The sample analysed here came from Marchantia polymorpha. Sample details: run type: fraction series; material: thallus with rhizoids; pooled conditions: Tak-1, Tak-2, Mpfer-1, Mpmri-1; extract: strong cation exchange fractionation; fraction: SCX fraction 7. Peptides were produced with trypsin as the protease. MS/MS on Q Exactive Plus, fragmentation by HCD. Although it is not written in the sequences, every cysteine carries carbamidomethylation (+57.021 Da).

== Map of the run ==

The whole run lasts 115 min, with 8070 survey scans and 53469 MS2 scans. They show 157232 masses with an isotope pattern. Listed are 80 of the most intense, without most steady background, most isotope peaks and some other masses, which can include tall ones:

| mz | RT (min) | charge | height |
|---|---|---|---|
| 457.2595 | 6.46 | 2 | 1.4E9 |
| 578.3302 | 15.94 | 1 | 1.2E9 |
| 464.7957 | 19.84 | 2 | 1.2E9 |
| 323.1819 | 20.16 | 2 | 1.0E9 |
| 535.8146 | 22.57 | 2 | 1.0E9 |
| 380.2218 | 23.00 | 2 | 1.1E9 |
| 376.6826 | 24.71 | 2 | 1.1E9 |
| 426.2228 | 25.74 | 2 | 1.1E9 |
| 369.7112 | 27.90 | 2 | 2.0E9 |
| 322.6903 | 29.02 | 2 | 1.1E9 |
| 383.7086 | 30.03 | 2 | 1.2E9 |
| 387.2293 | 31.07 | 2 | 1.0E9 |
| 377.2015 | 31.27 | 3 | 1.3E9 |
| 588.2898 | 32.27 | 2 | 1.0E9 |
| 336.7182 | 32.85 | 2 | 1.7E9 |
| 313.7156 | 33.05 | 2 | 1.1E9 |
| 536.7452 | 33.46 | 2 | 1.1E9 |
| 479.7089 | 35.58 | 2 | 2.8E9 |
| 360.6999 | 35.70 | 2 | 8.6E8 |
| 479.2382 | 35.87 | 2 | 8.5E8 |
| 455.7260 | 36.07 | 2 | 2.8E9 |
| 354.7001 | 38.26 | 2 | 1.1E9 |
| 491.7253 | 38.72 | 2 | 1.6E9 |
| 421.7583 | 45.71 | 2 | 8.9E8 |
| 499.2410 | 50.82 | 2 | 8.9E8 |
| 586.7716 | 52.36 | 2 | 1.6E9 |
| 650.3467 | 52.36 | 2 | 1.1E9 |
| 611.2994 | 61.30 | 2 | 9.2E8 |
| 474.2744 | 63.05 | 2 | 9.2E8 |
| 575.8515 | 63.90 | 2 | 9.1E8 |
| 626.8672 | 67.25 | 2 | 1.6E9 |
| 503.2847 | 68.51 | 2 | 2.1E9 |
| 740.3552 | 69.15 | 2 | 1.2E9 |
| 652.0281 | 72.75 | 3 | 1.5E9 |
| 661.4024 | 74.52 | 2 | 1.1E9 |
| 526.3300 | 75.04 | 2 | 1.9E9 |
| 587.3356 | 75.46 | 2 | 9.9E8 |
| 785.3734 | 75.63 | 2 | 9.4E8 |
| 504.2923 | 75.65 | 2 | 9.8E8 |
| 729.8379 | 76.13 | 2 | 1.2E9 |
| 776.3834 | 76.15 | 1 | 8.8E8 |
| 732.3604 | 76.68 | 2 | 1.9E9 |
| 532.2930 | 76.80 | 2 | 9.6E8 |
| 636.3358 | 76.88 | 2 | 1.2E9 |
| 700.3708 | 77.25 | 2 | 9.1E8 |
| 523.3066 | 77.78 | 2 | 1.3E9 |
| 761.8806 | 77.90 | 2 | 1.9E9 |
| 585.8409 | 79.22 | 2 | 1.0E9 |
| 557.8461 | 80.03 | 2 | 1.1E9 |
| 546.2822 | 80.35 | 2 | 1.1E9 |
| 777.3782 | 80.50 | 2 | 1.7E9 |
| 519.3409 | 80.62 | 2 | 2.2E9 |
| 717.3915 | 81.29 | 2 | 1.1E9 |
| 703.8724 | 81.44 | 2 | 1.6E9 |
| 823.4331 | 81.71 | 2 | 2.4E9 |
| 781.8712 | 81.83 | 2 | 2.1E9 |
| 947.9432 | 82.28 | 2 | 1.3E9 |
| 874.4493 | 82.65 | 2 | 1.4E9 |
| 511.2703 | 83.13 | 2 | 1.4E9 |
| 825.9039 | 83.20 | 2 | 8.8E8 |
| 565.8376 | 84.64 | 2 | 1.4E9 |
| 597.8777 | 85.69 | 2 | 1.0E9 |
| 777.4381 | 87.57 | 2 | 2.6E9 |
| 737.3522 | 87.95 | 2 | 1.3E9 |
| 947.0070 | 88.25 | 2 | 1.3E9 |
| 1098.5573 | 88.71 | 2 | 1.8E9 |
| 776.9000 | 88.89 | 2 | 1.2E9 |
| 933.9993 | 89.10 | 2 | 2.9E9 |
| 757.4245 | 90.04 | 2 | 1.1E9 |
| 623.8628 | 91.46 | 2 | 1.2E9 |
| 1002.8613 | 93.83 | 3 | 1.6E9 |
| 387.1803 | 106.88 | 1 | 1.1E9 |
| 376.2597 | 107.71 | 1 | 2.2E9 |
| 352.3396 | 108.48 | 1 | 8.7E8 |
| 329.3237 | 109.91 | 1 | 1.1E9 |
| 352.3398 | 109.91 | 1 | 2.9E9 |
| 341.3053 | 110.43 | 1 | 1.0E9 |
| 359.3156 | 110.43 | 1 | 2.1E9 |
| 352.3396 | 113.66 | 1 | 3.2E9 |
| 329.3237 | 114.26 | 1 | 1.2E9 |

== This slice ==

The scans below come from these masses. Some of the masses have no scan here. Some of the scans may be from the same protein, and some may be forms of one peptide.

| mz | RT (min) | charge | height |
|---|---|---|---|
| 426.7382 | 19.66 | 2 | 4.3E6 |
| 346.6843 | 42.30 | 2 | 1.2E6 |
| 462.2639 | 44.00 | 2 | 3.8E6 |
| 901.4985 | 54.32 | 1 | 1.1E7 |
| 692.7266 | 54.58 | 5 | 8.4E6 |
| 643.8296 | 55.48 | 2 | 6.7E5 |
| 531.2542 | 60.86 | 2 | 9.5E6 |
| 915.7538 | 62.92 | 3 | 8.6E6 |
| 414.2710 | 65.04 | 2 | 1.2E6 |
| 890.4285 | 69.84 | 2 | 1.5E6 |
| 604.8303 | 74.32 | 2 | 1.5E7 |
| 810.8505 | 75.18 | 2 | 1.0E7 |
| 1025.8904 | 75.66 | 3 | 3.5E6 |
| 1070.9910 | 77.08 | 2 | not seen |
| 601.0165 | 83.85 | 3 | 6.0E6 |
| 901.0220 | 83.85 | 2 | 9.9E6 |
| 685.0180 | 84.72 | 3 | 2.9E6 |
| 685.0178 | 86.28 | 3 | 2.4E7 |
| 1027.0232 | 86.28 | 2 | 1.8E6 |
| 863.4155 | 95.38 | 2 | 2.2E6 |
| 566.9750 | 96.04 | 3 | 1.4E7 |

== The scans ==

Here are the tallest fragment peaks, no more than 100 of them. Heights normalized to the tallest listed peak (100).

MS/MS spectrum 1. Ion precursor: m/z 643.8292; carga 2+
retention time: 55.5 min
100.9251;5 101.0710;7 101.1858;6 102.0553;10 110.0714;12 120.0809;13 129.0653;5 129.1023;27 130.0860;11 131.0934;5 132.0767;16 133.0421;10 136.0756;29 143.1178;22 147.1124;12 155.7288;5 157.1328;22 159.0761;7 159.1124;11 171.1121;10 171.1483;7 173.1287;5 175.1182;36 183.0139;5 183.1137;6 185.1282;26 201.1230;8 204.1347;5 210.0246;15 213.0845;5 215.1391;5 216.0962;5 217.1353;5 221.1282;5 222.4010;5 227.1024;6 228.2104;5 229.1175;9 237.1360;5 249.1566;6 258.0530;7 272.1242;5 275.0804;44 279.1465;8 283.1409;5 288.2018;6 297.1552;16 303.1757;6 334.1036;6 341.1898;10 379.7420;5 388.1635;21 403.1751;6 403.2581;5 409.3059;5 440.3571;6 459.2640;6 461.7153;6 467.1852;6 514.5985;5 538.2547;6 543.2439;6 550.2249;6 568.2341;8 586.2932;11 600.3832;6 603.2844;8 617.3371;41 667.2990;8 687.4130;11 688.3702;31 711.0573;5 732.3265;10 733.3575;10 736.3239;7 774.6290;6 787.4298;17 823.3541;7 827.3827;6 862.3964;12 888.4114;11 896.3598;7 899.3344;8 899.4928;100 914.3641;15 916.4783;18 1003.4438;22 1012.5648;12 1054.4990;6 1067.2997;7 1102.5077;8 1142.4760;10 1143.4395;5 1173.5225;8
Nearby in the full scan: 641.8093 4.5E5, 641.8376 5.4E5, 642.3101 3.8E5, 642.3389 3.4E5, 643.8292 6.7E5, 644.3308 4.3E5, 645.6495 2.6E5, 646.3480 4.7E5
Proposed peptide: NCLPDSVVVQR
Confidence: very strong, 99%
From: Eukaryotic translation initiation factor 6 (EIF6, A0A176WN80)
Interpreted peaks:
101.0710  imm Q
133.0421  imm C(cam)
175.1182  y(1)
258.0530  b(2)-NH3
275.0804  b(2)
303.1757  y(2)
388.1635  b(3)
600.3832  y(5)
687.4130  y(6)
899.4928  y(8)

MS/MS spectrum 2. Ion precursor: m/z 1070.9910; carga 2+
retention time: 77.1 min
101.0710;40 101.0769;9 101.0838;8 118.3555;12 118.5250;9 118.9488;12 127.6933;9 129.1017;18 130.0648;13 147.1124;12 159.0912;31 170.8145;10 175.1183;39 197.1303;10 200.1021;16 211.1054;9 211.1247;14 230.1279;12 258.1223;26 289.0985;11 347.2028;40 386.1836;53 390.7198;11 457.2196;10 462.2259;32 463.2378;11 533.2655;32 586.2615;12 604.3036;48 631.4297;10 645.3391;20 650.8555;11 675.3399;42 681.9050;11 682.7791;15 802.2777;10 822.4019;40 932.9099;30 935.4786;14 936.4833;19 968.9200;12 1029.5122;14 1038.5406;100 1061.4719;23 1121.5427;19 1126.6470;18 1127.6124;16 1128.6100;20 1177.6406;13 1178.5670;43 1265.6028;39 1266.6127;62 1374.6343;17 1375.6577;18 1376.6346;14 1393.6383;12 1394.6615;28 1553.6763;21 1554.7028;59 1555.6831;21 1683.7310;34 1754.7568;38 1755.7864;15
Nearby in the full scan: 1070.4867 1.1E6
Proposed peptide: WAQAECQ[Deamidated]SGGELFAAADATR at M+1
Confidence: weak, 60%
Alternative assignments: WAQAECQSGGELFAAADATR at M+2, very weak, 25%
Either deamidation, or the instrument picked a heavier isotope.
From: Alpha/beta hydrolase fold-3 domain-containing protein (AXG93_4085s1240, A0A176WK40)
Interpreted peaks for the first candidate:
101.0710  imm Q
159.0912  imm W
175.1183  y(1)
200.1021  internal AQ
230.1279  a(2)
258.1223  b(2)
347.2028  y(3)
386.1836  b(3)
457.2196  b(4)
462.2259  y(4)
533.2655  y(5)
586.2615  b(5)
604.3036  y(6)
675.3399  y(7)
822.4019  y(8)
932.9099  y(18)-H2O^2+
935.4786  y(9)
936.4833  y(9) 13C
968.9200  y(19)-NH3^2+
1061.4719  p-H2O^2+
1121.5427  y(11)
1178.5670  y(12)
1265.6028  y(13)
1266.6127  y(13) 13C
1376.6346  y(14)-H2O
1394.6615  y(14)
1554.7028  y(15)
1683.7310  y(16)
1754.7568  y(17)

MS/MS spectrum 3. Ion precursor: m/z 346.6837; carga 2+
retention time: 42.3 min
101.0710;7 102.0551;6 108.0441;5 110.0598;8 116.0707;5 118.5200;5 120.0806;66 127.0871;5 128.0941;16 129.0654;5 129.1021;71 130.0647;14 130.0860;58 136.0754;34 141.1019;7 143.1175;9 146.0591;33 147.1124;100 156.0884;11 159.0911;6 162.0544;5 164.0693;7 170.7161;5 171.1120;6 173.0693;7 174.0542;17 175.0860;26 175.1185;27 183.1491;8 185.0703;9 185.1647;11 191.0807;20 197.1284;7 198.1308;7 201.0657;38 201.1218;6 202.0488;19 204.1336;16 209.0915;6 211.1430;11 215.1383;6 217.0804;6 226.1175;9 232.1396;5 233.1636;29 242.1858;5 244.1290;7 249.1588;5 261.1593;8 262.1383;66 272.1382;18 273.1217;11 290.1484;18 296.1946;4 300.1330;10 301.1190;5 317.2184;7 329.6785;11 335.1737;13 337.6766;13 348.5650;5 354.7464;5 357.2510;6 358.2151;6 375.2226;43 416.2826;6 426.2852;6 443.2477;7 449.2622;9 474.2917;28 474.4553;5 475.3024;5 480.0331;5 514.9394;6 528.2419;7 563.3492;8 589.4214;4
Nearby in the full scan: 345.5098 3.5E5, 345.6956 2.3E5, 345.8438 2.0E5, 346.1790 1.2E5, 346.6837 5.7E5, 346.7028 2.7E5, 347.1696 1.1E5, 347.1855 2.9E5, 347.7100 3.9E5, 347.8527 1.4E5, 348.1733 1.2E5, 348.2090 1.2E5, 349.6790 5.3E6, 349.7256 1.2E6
Proposed peptide: unidentified

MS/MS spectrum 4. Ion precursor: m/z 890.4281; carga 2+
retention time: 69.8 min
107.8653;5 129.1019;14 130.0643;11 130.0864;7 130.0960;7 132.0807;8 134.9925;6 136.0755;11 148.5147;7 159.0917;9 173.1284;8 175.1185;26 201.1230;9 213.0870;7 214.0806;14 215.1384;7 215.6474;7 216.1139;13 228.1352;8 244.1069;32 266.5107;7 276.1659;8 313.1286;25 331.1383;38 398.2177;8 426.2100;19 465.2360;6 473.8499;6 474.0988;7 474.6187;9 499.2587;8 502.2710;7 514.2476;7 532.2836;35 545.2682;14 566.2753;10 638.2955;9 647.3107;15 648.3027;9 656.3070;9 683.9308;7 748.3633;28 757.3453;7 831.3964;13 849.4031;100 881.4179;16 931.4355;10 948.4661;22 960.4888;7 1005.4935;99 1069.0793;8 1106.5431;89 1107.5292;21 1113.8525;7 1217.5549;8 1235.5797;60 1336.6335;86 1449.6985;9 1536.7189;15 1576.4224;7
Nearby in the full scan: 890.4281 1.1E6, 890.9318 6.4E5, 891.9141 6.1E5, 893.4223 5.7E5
Proposed peptide: GWSLTETGVTTDQQTR
Confidence: very strong, 99%
From: EF-hand domain-containing protein (AXG93_4491s1180, A0A176WQD5)
Interpreted peaks:
159.0917  imm W
173.1284  internal SL-CO
175.1185  y(1)
201.1230  internal SL
215.1384  internal LT
216.1139  a(2)
244.1069  b(2)
276.1659  y(2)
313.1286  b(3)-H2O
331.1383  b(3)
426.2100  b(4)-H2O
532.2836  y(4)
545.2682  b(5)
647.3107  y(5)
656.3070  b(6)-H2O
748.3633  y(6)
757.3453  b(7)-H2O
831.3964  y(7)-H2O
849.4031  y(7)
881.4179  p-H2O^2+
931.4355  b(9)
948.4661  y(8)
1005.4935  y(9)
1106.5431  y(10)
1217.5549  y(11)-H2O
1235.5797  y(11)
1336.6335  y(12)
1449.6985  y(13)

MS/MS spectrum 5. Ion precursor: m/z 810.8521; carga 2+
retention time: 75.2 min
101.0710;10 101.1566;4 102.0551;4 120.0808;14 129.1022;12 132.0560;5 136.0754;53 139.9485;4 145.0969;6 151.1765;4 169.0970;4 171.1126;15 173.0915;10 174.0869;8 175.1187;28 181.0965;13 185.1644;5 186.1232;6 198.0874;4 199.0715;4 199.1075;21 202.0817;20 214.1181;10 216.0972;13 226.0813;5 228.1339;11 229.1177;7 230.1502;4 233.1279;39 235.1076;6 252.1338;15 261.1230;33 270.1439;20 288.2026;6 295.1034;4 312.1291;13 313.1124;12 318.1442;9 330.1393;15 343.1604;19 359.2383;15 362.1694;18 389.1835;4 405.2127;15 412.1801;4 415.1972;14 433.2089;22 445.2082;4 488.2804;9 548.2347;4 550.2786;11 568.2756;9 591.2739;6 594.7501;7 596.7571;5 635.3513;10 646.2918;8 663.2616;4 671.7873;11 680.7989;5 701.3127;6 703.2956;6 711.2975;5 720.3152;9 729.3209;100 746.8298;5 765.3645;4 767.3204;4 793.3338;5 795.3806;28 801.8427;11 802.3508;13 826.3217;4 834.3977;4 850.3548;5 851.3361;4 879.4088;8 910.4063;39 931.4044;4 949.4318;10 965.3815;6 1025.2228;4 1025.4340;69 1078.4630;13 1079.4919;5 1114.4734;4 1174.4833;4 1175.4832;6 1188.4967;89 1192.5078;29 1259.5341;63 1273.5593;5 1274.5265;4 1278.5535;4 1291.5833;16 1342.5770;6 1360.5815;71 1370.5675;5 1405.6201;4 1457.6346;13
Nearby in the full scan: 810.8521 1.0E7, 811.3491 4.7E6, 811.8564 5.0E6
Proposed peptide: YPTAYDDCFEAIR
Confidence: very strong, 99%
From: Alpha/beta hydrolase fold-3 domain-containing protein (AXG93_4085s1240, A0A176WK40)
Interpreted peaks:
102.0551  imm E
120.0808  imm F
136.0754  imm Y
145.0969  internal TA-CO
171.1126  internal PT-CO
173.0915  internal TA
175.1187  y(1)
181.0965  internal PT-H2O
199.1075  internal PT
233.1279  a(2)
235.1076  internal AY
252.1338  internal PTA-H2O
261.1230  b(2)
270.1439  internal PTA
288.2026  y(2)
359.2383  y(3)
362.1694  b(3)
405.2127  a(4)
415.1972  b(4)-H2O
433.2089  b(4)
488.2804  y(4)
548.2347  internal PTAYD
594.7501  y(9)^2+
635.3513  y(5)
663.2616  internal PTAYDD
671.7873  y(11)-H2O^2+
680.7989  y(11)^2+
711.2975  b(6)
720.3152  y(12)-H2O^2+
729.3209  y(12)^2+
795.3806  y(6)
801.8427  p-H2O^2+
802.3508  p-H2O^2+ 13C
826.3217  b(7)
910.4063  y(7)
1025.4340  y(8)
1188.4967  y(9)
1259.5341  y(10)
1342.5770  y(11)-H2O
1360.5815  y(11)
1457.6346  y(12)

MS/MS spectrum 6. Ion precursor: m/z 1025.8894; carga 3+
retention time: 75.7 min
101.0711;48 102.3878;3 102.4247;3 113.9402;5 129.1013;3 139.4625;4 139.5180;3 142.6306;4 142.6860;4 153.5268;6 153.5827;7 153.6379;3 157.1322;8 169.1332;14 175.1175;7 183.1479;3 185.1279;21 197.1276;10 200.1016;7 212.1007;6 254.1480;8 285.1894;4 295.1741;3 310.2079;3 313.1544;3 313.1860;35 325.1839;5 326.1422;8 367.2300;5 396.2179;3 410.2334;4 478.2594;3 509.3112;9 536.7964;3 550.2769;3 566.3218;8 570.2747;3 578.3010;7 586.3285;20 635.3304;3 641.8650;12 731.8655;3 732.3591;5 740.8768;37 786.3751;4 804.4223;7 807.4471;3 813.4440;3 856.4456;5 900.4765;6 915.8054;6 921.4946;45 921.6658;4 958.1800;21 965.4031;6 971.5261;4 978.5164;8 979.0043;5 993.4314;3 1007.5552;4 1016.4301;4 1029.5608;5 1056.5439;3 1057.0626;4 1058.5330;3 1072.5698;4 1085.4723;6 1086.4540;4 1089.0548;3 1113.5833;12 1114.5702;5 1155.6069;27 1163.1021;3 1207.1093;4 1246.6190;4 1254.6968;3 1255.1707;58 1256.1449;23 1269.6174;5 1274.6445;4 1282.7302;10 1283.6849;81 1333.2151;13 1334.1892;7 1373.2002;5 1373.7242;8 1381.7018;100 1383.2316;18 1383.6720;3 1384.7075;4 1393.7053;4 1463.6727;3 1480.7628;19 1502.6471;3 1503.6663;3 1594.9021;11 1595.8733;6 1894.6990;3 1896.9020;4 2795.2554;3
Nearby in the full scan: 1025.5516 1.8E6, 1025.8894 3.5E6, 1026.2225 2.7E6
Proposed peptide: IAQPVGPSVNRPPAPIPNNPSASNLPGSGIR at M+1
Confidence: very strong, 99%
From: UBA domain-containing protein (AXG93_150s1030, A0A176WDX5)
Interpreted peaks:
101.0711  imm Q
157.1322  a(2)
169.1332  internal PV-CO
175.1175  y(1)
185.1279  b(2)
197.1276  internal PV
200.1016  internal AQ
212.1007  internal PN
254.1480  internal PVG
285.1894  a(3)
295.1741  b(3)-H2O
313.1860  b(3)
325.1839  internal QPV
326.1422  internal PNN
410.2334  b(4)
509.3112  b(5)
566.3218  b(6)
578.3010  y(12)^2+
586.3285  y(6)
635.3304  y(13)^2+
731.8655  y(15)-H2O^2+
732.3591  y(15)-NH3^2+
740.8768  y(15)^2+
813.4440  y(8)
900.4765  y(9)
921.4946  y(19)-NH3^2+
971.5261  y(10)
978.5164  y(20)^2+
1113.5833  y(22)^2+
1155.6069  y(12)
1163.1021  y(23)^2+
1255.1707  y(25)^2+
1283.6849  y(26)^2+
1333.2151  y(27)^2+
1373.2002  y(28)-NH3^2+
1383.6720  y(14)
1480.7628  y(15)
1594.9021  b(16)

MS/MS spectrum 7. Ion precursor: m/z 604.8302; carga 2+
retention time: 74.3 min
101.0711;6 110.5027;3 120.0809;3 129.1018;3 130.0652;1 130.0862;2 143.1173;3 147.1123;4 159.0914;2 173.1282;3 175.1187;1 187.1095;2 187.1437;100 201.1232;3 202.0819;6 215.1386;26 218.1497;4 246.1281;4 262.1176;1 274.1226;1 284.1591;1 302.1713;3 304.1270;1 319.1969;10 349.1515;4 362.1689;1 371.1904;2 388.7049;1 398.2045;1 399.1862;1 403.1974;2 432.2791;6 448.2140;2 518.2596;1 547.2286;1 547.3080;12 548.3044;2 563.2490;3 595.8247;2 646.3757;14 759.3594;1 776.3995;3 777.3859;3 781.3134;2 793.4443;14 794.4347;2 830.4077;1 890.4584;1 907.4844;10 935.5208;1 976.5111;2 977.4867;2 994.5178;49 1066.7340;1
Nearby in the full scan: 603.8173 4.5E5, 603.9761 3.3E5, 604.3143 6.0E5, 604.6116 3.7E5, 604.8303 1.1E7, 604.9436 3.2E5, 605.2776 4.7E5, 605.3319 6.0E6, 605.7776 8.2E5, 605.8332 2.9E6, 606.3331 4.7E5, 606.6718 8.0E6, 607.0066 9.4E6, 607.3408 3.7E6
Proposed peptide: TLSNFVDITAK
Confidence: very strong, 99%
From: Alpha/beta hydrolase fold-3 domain-containing protein (AXG93_4085s1240, A0A176WK40)
Interpreted peaks:
120.0809  imm F
129.1018  y(1)-H2O
130.0862  y(1)-NH3
147.1123  y(1)
187.1437  a(2)
201.1232  y(2)-NH3
202.0819  internal SN
215.1386  b(2)
218.1497  y(2)
262.1176  internal NF
284.1591  b(3)-H2O
302.1713  b(3)
319.1969  y(3)
349.1515  internal SNF
362.1689  internal FVD
398.2045  b(4)-H2O
399.1862  b(4)-NH3
432.2791  y(4)
547.3080  y(5)
595.8247  p-H2O^2+
646.3757  y(6)
759.3594  b(7)-H2O
793.4443  y(7)
890.4584  b(8)
907.4844  y(8)
976.5111  y(9)-H2O
977.4867  y(9)-NH3
994.5178  y(9)

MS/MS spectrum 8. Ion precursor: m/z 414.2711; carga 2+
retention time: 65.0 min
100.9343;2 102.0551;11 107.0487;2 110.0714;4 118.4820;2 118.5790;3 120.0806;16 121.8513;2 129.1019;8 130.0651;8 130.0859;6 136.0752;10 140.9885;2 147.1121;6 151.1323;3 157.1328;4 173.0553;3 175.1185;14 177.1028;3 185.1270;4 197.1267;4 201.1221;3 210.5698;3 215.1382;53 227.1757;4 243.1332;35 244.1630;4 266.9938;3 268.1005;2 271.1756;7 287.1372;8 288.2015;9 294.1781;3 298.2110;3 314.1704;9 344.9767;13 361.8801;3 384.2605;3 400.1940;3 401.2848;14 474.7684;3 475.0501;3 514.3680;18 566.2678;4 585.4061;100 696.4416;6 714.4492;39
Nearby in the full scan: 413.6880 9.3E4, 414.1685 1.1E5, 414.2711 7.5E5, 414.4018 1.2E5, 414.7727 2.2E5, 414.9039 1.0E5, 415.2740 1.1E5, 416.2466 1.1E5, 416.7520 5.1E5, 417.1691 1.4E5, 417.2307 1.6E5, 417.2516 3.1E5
Proposed peptide: LEALIIR
Confidence: weak, 50%
Alternative assignments: LEALLLR, weak, 50%
I/L variants: identical fragment masses.
From: J domain-containing protein (Mp_zg00390, A0A679DXU7)
Interpreted peaks for the first candidate:
102.0551  imm E
157.1328  internal AL-CO
175.1185  y(1)
185.1270  internal AL
215.1382  a(2)
227.1757  internal LI
243.1332  b(2)
271.1756  y(2)-NH3
288.2015  y(2)
298.2110  internal ALI
314.1704  b(3)
384.2605  y(3)-NH3
401.2848  y(3)
514.3680  y(4)
585.4061  y(5)
696.4416  y(6)-H2O
714.4492  y(6)

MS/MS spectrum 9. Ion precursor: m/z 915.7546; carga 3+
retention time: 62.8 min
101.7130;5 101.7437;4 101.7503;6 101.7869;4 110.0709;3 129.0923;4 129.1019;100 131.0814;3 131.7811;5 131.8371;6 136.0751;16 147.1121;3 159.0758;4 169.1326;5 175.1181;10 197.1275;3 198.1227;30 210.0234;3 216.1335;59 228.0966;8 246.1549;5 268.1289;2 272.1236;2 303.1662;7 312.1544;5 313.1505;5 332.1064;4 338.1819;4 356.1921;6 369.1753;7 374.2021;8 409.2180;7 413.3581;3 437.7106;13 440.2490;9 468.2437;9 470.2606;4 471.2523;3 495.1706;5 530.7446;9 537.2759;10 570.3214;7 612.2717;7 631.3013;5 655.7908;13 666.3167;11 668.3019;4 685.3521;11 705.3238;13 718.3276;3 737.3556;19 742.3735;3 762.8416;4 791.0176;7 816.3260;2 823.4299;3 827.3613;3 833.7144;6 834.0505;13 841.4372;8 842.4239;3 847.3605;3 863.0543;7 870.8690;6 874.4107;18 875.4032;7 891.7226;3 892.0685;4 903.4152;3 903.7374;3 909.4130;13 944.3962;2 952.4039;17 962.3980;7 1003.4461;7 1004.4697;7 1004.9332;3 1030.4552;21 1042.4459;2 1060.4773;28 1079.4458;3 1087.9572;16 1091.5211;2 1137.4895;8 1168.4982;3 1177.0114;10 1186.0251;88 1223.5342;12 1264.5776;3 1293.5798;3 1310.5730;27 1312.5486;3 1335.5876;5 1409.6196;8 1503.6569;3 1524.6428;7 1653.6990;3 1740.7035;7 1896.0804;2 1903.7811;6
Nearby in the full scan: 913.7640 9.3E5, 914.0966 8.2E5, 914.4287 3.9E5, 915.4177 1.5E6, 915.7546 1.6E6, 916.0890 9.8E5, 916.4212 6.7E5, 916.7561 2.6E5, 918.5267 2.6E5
Proposed peptide: ASSKPVDGVYSEDVSYGEHAEQYAR at M+1
Confidence: very strong, 99%
From: Alpha/beta hydrolase fold-3 domain-containing protein (AXG93_4085s1240, A0A176WK40)
Interpreted peaks:
110.0709  imm H
131.0814  a(2)
136.0751  imm Y
159.0758  b(2)
169.1326  internal PV-CO
175.1181  y(1)
197.1275  internal PV
198.1227  internal SK-H2O
216.1335  internal SK
228.0966  b(3)-H2O
246.1549  y(2)
272.1236  internal VDG
303.1662  internal SSK
312.1544  internal PVD
332.1064  internal SED
356.1921  b(4)-H2O
369.1753  y(6)^2+
374.2021  b(4)
409.2180  y(3)
437.7106  y(7)^2+
440.2490  internal KPVD
468.2437  internal PVDGV
471.2523  b(5)
495.1706  internal YSED
530.7446  y(9)^2+
537.2759  y(4)
570.3214  b(6)
612.2717  y(10)^2+
631.3013  internal PVDGVY
655.7908  y(11)^2+
666.3167  y(5)
668.3019  b(13)^2+
685.3521  b(7)
705.3238  y(12)^2+
737.3556  y(6)
742.3735  b(8)
762.8416  y(13)^2+
823.4299  b(9)-H2O
827.3613  y(14)^2+
833.7144  y(22)^3+
834.0505  y(22)^3+ 13C
841.4372  b(9)
870.8690  y(15)^2+
874.4107  y(7)
909.4130  p-H2O^3+
952.4039  y(16)^2+
1003.4461  y(8)
1030.4552  y(18)^2+
1042.4459  y(9)-H2O
1060.4773  y(9)
1079.4458  y(19)-NH3^2+
1087.9572  y(19)^2+
1091.5211  b(11)
1137.4895  y(20)^2+
1168.4982  b(22)^2+
1177.0114  y(21)-H2O^2+
1186.0251  y(21)^2+
1223.5342  y(10)
1293.5798  y(23)^2+
1310.5730  y(11)
1335.5876  b(13)
1409.6196  y(12)
1524.6428  y(13)
1653.6990  y(14)
1740.7035  y(15)
1903.7811  y(16)

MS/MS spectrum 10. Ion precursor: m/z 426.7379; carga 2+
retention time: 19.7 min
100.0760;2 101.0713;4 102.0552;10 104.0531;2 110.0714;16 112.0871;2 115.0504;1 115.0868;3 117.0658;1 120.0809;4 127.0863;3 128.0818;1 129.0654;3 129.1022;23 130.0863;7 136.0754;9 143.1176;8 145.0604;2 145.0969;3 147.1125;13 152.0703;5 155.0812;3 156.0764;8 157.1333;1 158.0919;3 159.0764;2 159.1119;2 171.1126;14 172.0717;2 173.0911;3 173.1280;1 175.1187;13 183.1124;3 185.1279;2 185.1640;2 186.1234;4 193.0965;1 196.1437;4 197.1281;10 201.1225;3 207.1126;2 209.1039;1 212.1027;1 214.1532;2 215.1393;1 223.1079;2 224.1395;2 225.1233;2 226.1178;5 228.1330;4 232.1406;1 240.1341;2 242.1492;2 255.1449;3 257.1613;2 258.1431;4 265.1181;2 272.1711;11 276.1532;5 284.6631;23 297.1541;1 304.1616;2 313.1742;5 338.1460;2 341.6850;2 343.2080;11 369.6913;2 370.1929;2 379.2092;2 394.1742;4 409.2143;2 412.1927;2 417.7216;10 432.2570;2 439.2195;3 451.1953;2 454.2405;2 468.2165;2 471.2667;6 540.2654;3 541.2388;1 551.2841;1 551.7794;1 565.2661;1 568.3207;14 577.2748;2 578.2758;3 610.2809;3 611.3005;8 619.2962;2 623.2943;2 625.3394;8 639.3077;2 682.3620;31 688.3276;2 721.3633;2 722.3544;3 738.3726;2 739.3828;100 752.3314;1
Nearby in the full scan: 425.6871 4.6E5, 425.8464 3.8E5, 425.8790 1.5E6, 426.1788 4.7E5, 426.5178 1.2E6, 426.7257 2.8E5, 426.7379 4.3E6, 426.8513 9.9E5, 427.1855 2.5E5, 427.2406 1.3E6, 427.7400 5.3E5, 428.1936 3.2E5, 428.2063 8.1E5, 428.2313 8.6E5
Proposed peptide: IGGGPQAPR
Confidence: very strong, 99%
From: Protein CLP1 homolog (AXG93_4003s1150, A0A176W9A2)
Interpreted peaks:
101.0713  imm Q
112.0871  imm R-NH3
115.0504  internal GG
127.0863  internal GP-CO
143.1176  a(2)
155.0812  internal GP
158.0919  y(1)-NH3
171.1126  b(2)
172.0717  internal GGG
175.1187  y(1)
212.1027  internal GGP
226.1178  internal PQ
228.1330  b(3)
255.1449  y(2)-NH3
272.1711  y(2)
276.1532  y(5)-NH3^2+
284.6631  y(5)^2+
297.1541  internal PQA
313.1742  y(6)^2+
341.6850  y(7)^2+
343.2080  y(3)
370.1929  y(8)^2+
454.2405  y(4)-NH3
471.2667  y(4)
568.3207  y(5)
625.3394  y(6)
682.3620  y(7)
722.3544  y(8)-NH3
739.3828  y(8)

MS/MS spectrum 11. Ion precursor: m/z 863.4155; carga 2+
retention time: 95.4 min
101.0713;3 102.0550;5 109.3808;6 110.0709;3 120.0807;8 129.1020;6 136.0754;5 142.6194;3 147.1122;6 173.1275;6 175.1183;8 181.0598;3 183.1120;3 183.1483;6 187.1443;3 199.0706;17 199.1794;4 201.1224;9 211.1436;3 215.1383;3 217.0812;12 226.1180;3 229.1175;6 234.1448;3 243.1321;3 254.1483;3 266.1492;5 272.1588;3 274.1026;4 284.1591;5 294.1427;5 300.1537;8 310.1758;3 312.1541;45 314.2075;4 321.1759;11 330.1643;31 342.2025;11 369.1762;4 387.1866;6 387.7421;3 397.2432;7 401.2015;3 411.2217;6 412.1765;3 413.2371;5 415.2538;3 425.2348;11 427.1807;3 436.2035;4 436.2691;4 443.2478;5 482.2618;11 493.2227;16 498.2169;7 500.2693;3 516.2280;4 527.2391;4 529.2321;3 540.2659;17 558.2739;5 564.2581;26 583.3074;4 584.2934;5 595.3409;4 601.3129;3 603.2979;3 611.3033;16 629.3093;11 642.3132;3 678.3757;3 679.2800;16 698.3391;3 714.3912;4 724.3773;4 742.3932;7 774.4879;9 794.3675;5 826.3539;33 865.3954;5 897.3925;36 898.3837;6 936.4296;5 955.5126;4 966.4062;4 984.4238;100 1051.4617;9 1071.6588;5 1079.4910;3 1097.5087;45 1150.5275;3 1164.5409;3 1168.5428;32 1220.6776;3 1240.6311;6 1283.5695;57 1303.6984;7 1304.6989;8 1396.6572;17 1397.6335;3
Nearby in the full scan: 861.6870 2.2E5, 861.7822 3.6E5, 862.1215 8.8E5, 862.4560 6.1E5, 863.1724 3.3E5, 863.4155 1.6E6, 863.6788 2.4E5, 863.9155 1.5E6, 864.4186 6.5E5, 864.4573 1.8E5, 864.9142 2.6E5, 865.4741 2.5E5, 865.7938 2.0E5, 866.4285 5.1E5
Proposed peptide: ESLLDALSAFDAGDSSK
Confidence: very strong, 99%
From: J domain-containing protein (Mp_zg00390, A0A679DXU7)
Interpreted peaks:
102.0550  a(1)
120.0807  imm F
129.1020  y(1)-H2O
147.1122  y(1)
173.1275  internal SL-CO
183.1120  internal SL-H2O
199.0706  b(2)-H2O
201.1224  internal SL
217.0812  b(2)
229.1175  internal LD
234.1448  y(2)
254.1483  internal ALS-H2O
272.1588  internal ALS
300.1537  internal LDA
312.1541  b(3)-H2O
314.2075  internal SLL
321.1759  y(3)
330.1643  b(3)
342.2025  internal LLD
387.1866  internal DALS
413.2371  internal LLDA
415.2538  a(4)
425.2348  b(4)-H2O
436.2035  y(4)
443.2478  b(4)
493.2227  y(5)
540.2659  b(5)-H2O
558.2739  b(5)
564.2581  y(6)
601.3129  a(6)
611.3033  b(6)-H2O
629.3093  b(6)
679.2800  y(7)
724.3773  b(7)-H2O
742.3932  b(7)
826.3539  y(8)
897.3925  y(9)
966.4062  y(10)-H2O
984.4238  y(10)
1079.4910  y(11)-H2O
1097.5087  y(11)
1150.5275  y(12)-H2O
1168.5428  y(12)
1283.5695  y(13)
1396.6572  y(14)

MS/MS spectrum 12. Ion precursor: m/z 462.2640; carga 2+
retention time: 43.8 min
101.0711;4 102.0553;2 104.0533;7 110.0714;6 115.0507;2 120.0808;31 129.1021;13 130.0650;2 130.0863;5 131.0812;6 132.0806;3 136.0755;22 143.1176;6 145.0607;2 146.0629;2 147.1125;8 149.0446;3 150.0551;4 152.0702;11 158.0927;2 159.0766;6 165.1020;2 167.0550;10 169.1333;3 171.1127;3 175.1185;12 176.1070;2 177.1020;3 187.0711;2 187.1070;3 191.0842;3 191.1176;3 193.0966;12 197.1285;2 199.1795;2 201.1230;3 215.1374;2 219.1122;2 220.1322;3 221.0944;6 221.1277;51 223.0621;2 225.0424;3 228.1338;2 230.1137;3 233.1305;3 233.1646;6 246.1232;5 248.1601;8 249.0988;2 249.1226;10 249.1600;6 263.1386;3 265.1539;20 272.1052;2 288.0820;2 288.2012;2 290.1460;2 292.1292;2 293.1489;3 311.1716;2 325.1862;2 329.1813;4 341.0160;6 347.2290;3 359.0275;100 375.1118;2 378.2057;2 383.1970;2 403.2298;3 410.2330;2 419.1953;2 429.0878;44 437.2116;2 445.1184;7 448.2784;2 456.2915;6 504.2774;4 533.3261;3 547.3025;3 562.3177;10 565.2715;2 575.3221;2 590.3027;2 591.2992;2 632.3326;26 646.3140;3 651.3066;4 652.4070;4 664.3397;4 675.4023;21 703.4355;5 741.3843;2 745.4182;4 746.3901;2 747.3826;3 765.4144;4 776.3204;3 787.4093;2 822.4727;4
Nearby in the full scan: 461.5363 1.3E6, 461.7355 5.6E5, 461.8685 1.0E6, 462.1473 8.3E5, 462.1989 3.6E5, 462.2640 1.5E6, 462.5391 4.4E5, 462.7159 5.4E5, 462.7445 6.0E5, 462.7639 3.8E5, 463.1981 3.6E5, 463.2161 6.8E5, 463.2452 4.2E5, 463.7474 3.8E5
Proposed peptide: TFINTVTK
Confidence: very strong, 99%
From: HORMA domain-containing protein (AXG93_131s1260, A0A176W2H6)
Interpreted peaks:
120.0808  imm F
129.1021  y(1)-H2O
130.0863  y(1)-NH3
147.1125  y(1)
221.1277  a(2)
248.1601  y(2)
249.1226  b(2)
311.1716  internal INT-H2O
329.1813  internal INT
347.2290  y(3)
403.2298  y(7)-NH3^2+
448.2784  y(4)
562.3177  y(5)
675.4023  y(6)
822.4727  y(7)

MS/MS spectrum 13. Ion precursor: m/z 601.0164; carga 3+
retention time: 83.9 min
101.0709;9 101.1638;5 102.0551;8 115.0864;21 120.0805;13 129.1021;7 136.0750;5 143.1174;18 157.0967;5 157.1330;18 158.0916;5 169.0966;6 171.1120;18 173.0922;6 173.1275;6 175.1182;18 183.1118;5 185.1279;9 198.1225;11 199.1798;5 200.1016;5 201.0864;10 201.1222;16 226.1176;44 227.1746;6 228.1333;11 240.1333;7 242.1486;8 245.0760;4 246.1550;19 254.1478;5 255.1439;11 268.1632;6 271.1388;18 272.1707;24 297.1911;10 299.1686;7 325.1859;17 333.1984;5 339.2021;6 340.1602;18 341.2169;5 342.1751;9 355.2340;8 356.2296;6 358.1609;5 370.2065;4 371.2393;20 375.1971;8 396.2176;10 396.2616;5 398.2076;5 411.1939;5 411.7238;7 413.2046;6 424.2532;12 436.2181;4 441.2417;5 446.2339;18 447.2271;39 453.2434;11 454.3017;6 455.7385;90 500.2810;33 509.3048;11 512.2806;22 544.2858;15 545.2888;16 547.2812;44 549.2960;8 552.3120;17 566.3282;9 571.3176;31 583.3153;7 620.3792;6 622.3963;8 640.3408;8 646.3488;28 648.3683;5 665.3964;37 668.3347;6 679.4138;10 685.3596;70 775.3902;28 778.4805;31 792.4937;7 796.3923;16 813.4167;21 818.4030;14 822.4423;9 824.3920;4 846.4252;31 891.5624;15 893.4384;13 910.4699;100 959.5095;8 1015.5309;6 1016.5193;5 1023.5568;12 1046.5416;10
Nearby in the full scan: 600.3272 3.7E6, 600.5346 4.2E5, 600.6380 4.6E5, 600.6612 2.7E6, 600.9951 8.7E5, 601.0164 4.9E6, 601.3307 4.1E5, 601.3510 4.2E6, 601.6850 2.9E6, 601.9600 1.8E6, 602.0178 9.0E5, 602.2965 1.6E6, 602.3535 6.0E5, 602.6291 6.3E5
Proposed peptide: VGPAVQLILPQNAEVPR
Confidence: very strong, 99%
From: UBA domain-containing protein (AXG93_150s1030, A0A176WDX5)
Interpreted peaks:
101.0709  imm Q
102.0551  imm E
129.1021  a(2)
157.0967  b(2)
158.0916  y(1)-NH3
169.0966  internal PA
173.0922  internal AE-CO
175.1182  y(1)
198.1225  internal PQ-CO
199.1798  internal LI-CO
201.0864  internal AE
226.1176  internal PQ
227.1746  internal LI
242.1486  internal QL
254.1478  b(3)
255.1439  y(2)-NH3
268.1632  internal PAV
272.1707  y(2)
297.1911  a(4)
325.1859  b(4)
339.2021  internal LPQ
340.1602  internal PQN
341.2169  internal VQL
355.2340  internal QLI
371.2393  y(3)
396.2616  a(5)
398.2076  y(7)-H2O^2+
411.1939  internal PQNA
424.2532  b(5)
447.2271  y(8)-NH3^2+
453.2434  internal LPQN
454.3017  internal VQLI
455.7385  y(8)^2+
500.2810  y(4)
509.3048  internal PAVQL
512.2806  y(9)^2+
552.3120  b(6)
571.3176  y(5)
648.3683  b(7)-NH3
665.3964  b(7)
668.3347  y(6)-NH3
685.3596  y(6)
778.4805  b(8)
796.3923  y(7)-NH3
813.4167  y(7)
891.5624  b(9)
893.4384  y(8)-NH3
910.4699  y(8)
1023.5568  y(9)
Probable second peptide in the scan: VAGAAAAAGLSLAEVTAEAR (3+), giving b(2) 171.1120, b(3) 228.1333, y(2) 246.1550, b(4) 299.1686, b(5) 370.2065, y(3) 375.1971, b(6) 441.2417, y(4) 446.2339, y(5) 547.2812, b(8) 583.3153, b(9) 640.3408, y(6) 646.3488, y(7) 775.3902, y(8) 846.4252, y(9) 959.5095, y(10) 1046.5416

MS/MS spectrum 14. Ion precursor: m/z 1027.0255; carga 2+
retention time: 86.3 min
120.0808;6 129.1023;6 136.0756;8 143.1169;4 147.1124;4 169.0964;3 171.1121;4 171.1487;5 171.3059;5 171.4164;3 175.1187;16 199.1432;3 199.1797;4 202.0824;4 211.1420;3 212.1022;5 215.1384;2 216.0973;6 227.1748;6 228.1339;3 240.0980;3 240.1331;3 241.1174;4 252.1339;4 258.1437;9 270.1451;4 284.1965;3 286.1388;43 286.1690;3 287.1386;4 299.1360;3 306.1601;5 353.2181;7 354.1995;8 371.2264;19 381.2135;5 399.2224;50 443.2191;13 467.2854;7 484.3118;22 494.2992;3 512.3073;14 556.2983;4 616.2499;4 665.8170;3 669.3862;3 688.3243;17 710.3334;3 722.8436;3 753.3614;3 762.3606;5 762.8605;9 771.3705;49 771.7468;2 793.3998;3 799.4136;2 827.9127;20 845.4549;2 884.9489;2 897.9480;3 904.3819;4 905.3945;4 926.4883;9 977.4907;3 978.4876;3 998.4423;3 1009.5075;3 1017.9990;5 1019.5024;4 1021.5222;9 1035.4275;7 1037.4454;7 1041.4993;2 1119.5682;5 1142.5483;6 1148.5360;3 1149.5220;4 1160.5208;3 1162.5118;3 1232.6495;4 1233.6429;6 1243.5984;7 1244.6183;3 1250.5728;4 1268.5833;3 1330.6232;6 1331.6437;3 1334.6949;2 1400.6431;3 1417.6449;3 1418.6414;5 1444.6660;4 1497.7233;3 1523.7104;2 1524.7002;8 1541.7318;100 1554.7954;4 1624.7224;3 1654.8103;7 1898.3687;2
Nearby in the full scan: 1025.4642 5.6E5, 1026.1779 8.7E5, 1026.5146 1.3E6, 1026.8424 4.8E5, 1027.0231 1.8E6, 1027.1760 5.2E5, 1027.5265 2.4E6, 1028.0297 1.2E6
Proposed peptide: N[Deamidated]GLLLPNSTTDQELLHMR
Confidence: strong, 95%
From: Eukaryotic translation initiation factor 6 (EIF6, A0A176WN80)
Interpreted peaks:
143.1169  internal GL-CO
171.1121  internal GL
175.1187  y(1)
199.1797  internal LL-CO
202.0824  internal NS
211.1420  internal LP
212.1022  internal PN
227.1748  internal LL
258.1437  a(3)
284.1965  internal GLL
286.1388  b(3)
299.1360  internal PNS
306.1601  y(2)
371.2264  a(4)
381.2135  b(4)-H2O
399.2224  b(4)
443.2191  y(3)
484.3118  a(5)
494.2992  b(5)-H2O
512.3073  b(5)
556.2983  y(4)
665.8170  y(11)^2+
669.3862  y(5)
722.8436  y(12)^2+
762.3606  y(13)-H2O^2+
762.8605  y(13)-NH3^2+
771.3705  y(13)^2+
793.3998  b(8)-NH3
827.9127  y(14)^2+
926.4883  y(7)
1017.9990  p-H2O^2+
1041.4993  y(8)
1142.5483  y(9)
1243.5984  y(10)
1330.6232  y(11)
1444.6660  y(12)
1497.7233  b(14)
1523.7104  y(13)-H2O
1524.7002  y(13)-NH3
1541.7318  y(13)
1654.8103  y(14)

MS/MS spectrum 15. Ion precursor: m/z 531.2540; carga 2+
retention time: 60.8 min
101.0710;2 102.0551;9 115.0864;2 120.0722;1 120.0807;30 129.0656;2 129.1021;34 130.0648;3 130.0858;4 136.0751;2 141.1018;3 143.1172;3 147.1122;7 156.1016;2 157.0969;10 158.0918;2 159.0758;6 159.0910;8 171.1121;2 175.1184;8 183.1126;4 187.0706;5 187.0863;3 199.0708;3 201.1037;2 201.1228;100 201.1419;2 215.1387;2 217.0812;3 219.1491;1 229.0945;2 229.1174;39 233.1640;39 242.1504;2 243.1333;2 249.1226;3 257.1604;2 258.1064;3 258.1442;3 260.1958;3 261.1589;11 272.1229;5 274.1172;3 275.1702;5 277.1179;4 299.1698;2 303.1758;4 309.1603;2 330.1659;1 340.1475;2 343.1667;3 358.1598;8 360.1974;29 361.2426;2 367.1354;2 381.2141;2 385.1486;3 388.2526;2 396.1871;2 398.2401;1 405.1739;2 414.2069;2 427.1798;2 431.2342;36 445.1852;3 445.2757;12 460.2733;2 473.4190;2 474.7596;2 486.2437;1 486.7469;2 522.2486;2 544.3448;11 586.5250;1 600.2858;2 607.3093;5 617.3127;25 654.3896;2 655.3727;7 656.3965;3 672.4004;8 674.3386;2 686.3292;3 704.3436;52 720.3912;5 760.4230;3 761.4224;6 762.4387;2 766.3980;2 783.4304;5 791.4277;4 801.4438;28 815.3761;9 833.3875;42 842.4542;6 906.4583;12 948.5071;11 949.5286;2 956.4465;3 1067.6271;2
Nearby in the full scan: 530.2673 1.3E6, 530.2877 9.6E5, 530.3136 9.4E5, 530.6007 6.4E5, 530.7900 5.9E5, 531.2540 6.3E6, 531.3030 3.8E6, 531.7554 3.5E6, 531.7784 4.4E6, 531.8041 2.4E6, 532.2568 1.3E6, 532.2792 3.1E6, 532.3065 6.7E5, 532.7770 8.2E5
Proposed peptide: DLESWAGGAR
Confidence: very strong, 99%
From: Pyrroline-5-carboxylate reductase (Mp_1g01550, A0AAF6AKE8)
Interpreted peaks:
101.0710  internal AG-CO
102.0551  imm E
129.0656  internal AG
158.0918  y(1)-NH3
159.0910  imm W
175.1184  y(1)
199.0708  internal ES-H2O
201.1228  a(2)
215.1387  internal LE-CO
217.0812  internal ES
229.1174  b(2)
243.1333  internal LE
274.1172  internal SW
303.1758  y(3)
309.1603  y(6)^2+
330.1659  a(3)
340.1475  b(3)-H2O
343.1667  y(4)-NH3
358.1598  b(3)
360.1974  y(4)
414.2069  y(5)-NH3
427.1798  b(4)-H2O
431.2342  y(5)
522.2486  p-H2O^2+
600.2858  y(6)-NH3
617.3127  y(6)
686.3292  y(7)-H2O
704.3436  y(7)
815.3761  y(8)-H2O
833.3875  y(8)

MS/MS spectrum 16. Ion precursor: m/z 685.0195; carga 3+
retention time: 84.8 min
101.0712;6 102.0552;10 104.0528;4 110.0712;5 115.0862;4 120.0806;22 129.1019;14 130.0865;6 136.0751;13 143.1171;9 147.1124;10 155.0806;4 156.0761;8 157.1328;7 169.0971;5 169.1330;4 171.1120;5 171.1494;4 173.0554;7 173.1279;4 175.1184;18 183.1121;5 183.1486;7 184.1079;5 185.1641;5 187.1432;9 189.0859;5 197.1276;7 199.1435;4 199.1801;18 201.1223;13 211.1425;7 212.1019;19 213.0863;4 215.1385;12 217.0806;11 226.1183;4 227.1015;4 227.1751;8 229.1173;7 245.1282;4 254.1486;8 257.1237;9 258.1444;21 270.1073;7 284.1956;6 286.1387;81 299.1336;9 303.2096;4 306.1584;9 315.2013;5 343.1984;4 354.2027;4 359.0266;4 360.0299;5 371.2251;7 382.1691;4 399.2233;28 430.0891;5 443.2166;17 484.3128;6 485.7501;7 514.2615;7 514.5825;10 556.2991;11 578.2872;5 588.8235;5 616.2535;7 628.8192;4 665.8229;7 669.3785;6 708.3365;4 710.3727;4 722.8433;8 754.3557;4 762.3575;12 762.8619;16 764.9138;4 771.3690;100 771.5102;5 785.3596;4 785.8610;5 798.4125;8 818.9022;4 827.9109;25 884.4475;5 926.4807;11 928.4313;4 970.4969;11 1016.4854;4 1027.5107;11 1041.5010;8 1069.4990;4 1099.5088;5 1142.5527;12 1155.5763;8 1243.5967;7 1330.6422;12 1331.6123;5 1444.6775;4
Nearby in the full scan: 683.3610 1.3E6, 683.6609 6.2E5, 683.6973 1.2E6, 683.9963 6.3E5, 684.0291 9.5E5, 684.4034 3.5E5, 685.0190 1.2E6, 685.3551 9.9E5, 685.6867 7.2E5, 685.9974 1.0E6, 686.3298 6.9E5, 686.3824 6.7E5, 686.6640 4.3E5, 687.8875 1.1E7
The same neutral mass as scan 14, at another charge, but 2 min earlier. Recurring here: scan 14's y(9), y(10), y(11), y(11)^2+, y(12), y(12)^2+, y(13)^2+ and y(14)^2+.
Proposed peptide: N[Deamidated]GLLLPNSTTDQELLHMR
Confidence: very strong, 98%
From: Eukaryotic translation initiation factor 6 (EIF6, A0A176WN80)
Interpreted peaks:
101.0712  imm Q
102.0552  imm E
104.0528  imm M
110.0712  imm H
143.1171  internal GL-CO
171.1120  internal GL
173.0554  b(2)
175.1184  y(1)
183.1486  internal LP-CO
184.1079  internal PN-CO
189.0859  internal ST
199.1801  internal LL-CO
211.1425  internal LP
212.1019  internal PN
217.0806  internal TD
227.1751  internal LL
258.1444  a(3)
284.1956  internal GLL
286.1387  b(3)
299.1336  internal PNS
306.1584  y(2)
371.2251  a(4)
399.2233  b(4)
443.2166  y(3)
556.2991  y(4)
616.2535  internal PNSTTD
665.8229  y(11)^2+
669.3785  y(5)
722.8433  y(12)^2+
762.3575  y(13)-H2O^2+
762.8619  y(13)-NH3^2+
771.3690  y(13)^2+
818.9022  y(14)-H2O^2+
827.9109  y(14)^2+
884.4475  y(15)^2+
926.4807  y(7)
1041.5010  y(8)
1142.5527  y(9)
1243.5967  y(10)
1330.6422  y(11)
1444.6775  y(12)

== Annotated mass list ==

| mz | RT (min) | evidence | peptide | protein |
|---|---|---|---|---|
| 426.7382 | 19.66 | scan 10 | IGGGPQAPR | Protein CLP1 homolog (A0A176W9A2) |
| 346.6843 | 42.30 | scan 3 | unlabelled | - |
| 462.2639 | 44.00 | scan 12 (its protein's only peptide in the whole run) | TFINTVTK | HORMA domain-containing protein (A0A176W2H6) (rests on one peptide) |
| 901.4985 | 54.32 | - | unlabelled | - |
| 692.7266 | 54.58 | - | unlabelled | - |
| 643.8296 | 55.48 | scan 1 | NCLPDSVVVQR | EIF6 |
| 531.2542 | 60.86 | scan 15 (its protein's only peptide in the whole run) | DLESWAGGAR | Pyrroline-5-carboxylate reductase (A0AAF6AKE8) (rests on one peptide) |
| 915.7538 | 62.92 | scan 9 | ASSKPVDGVYSEDVSYGEHAEQYAR at M+1 | Alpha/beta hydrolase fold-3 domain-containing protein (A0A176WK40) |
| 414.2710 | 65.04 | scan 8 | LEALIIR (I or L uncertain) | J domain-containing protein (A0A679DXU7) |
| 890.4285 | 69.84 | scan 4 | GWSLTETGVTTDQQTR | EF-hand domain-containing protein (A0A176WQD5) |
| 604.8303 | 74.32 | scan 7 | TLSNFVDITAK | Alpha/beta hydrolase fold-3 domain-containing protein (A0A176WK40) |
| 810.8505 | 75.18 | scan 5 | YPTAYDDCFEAIR | Alpha/beta hydrolase fold-3 domain-containing protein (A0A176WK40) |
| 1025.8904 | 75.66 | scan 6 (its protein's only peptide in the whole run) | IAQPVGPSVNRPPAPIPNNPSASNLPGSGIR at M+1 | UBA domain-containing protein (A0A176WDX5) (rests on one peptide) |
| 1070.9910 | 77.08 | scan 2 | WAQAECQ[Deamidated]SGGELFAAADATR at M+1 (uncertain) | Alpha/beta hydrolase fold-3 domain-containing protein (A0A176WK40) |
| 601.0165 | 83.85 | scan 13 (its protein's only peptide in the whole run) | VGPAVQLILPQNAEVPR | UBA domain-containing protein (A0A176WDX5) (rests on one peptide) |
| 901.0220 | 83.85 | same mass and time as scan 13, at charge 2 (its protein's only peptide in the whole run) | VGPAVQLILPQNAEVPR | UBA domain-containing protein (A0A176WDX5) (rests on one peptide) |
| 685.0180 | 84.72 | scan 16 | N[Deamidated]GLLLPNSTTDQELLHMR | EIF6 |
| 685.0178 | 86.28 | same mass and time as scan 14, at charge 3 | N[Deamidated]GLLLPNSTTDQELLHMR | EIF6 |
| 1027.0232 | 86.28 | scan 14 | N[Deamidated]GLLLPNSTTDQELLHMR | EIF6 |
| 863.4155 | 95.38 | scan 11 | ESLLDALSAFDAGDSSK | J domain-containing protein (A0A679DXU7) |
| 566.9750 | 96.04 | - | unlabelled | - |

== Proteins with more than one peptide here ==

- Scans 1, 14 and 16: 2 peptides of Eukaryotic translation initiation factor 6 (EIF6, A0A176WN80). These scans cover residues 68-96 of its 245 residues.
- Scans 2, 5, 7 and 9: 4 peptides of Alpha/beta hydrolase fold-3 domain-containing protein (AXG93_4085s1240, A0A176WK40). These scans cover residues 66-101 and 162-194 of its 356 residues.
- Scans 6 and 13: 2 peptides of UBA domain-containing protein (AXG93_150s1030, A0A176WDX5). These scans cover residues 54-84 and 93-109 of its 220 residues.
- Scans 8 and 11: 2 peptides of J domain-containing protein (Mp_zg00390, A0A679DXU7). These scans cover residues 159-175 and 225-231 of its 488 residues.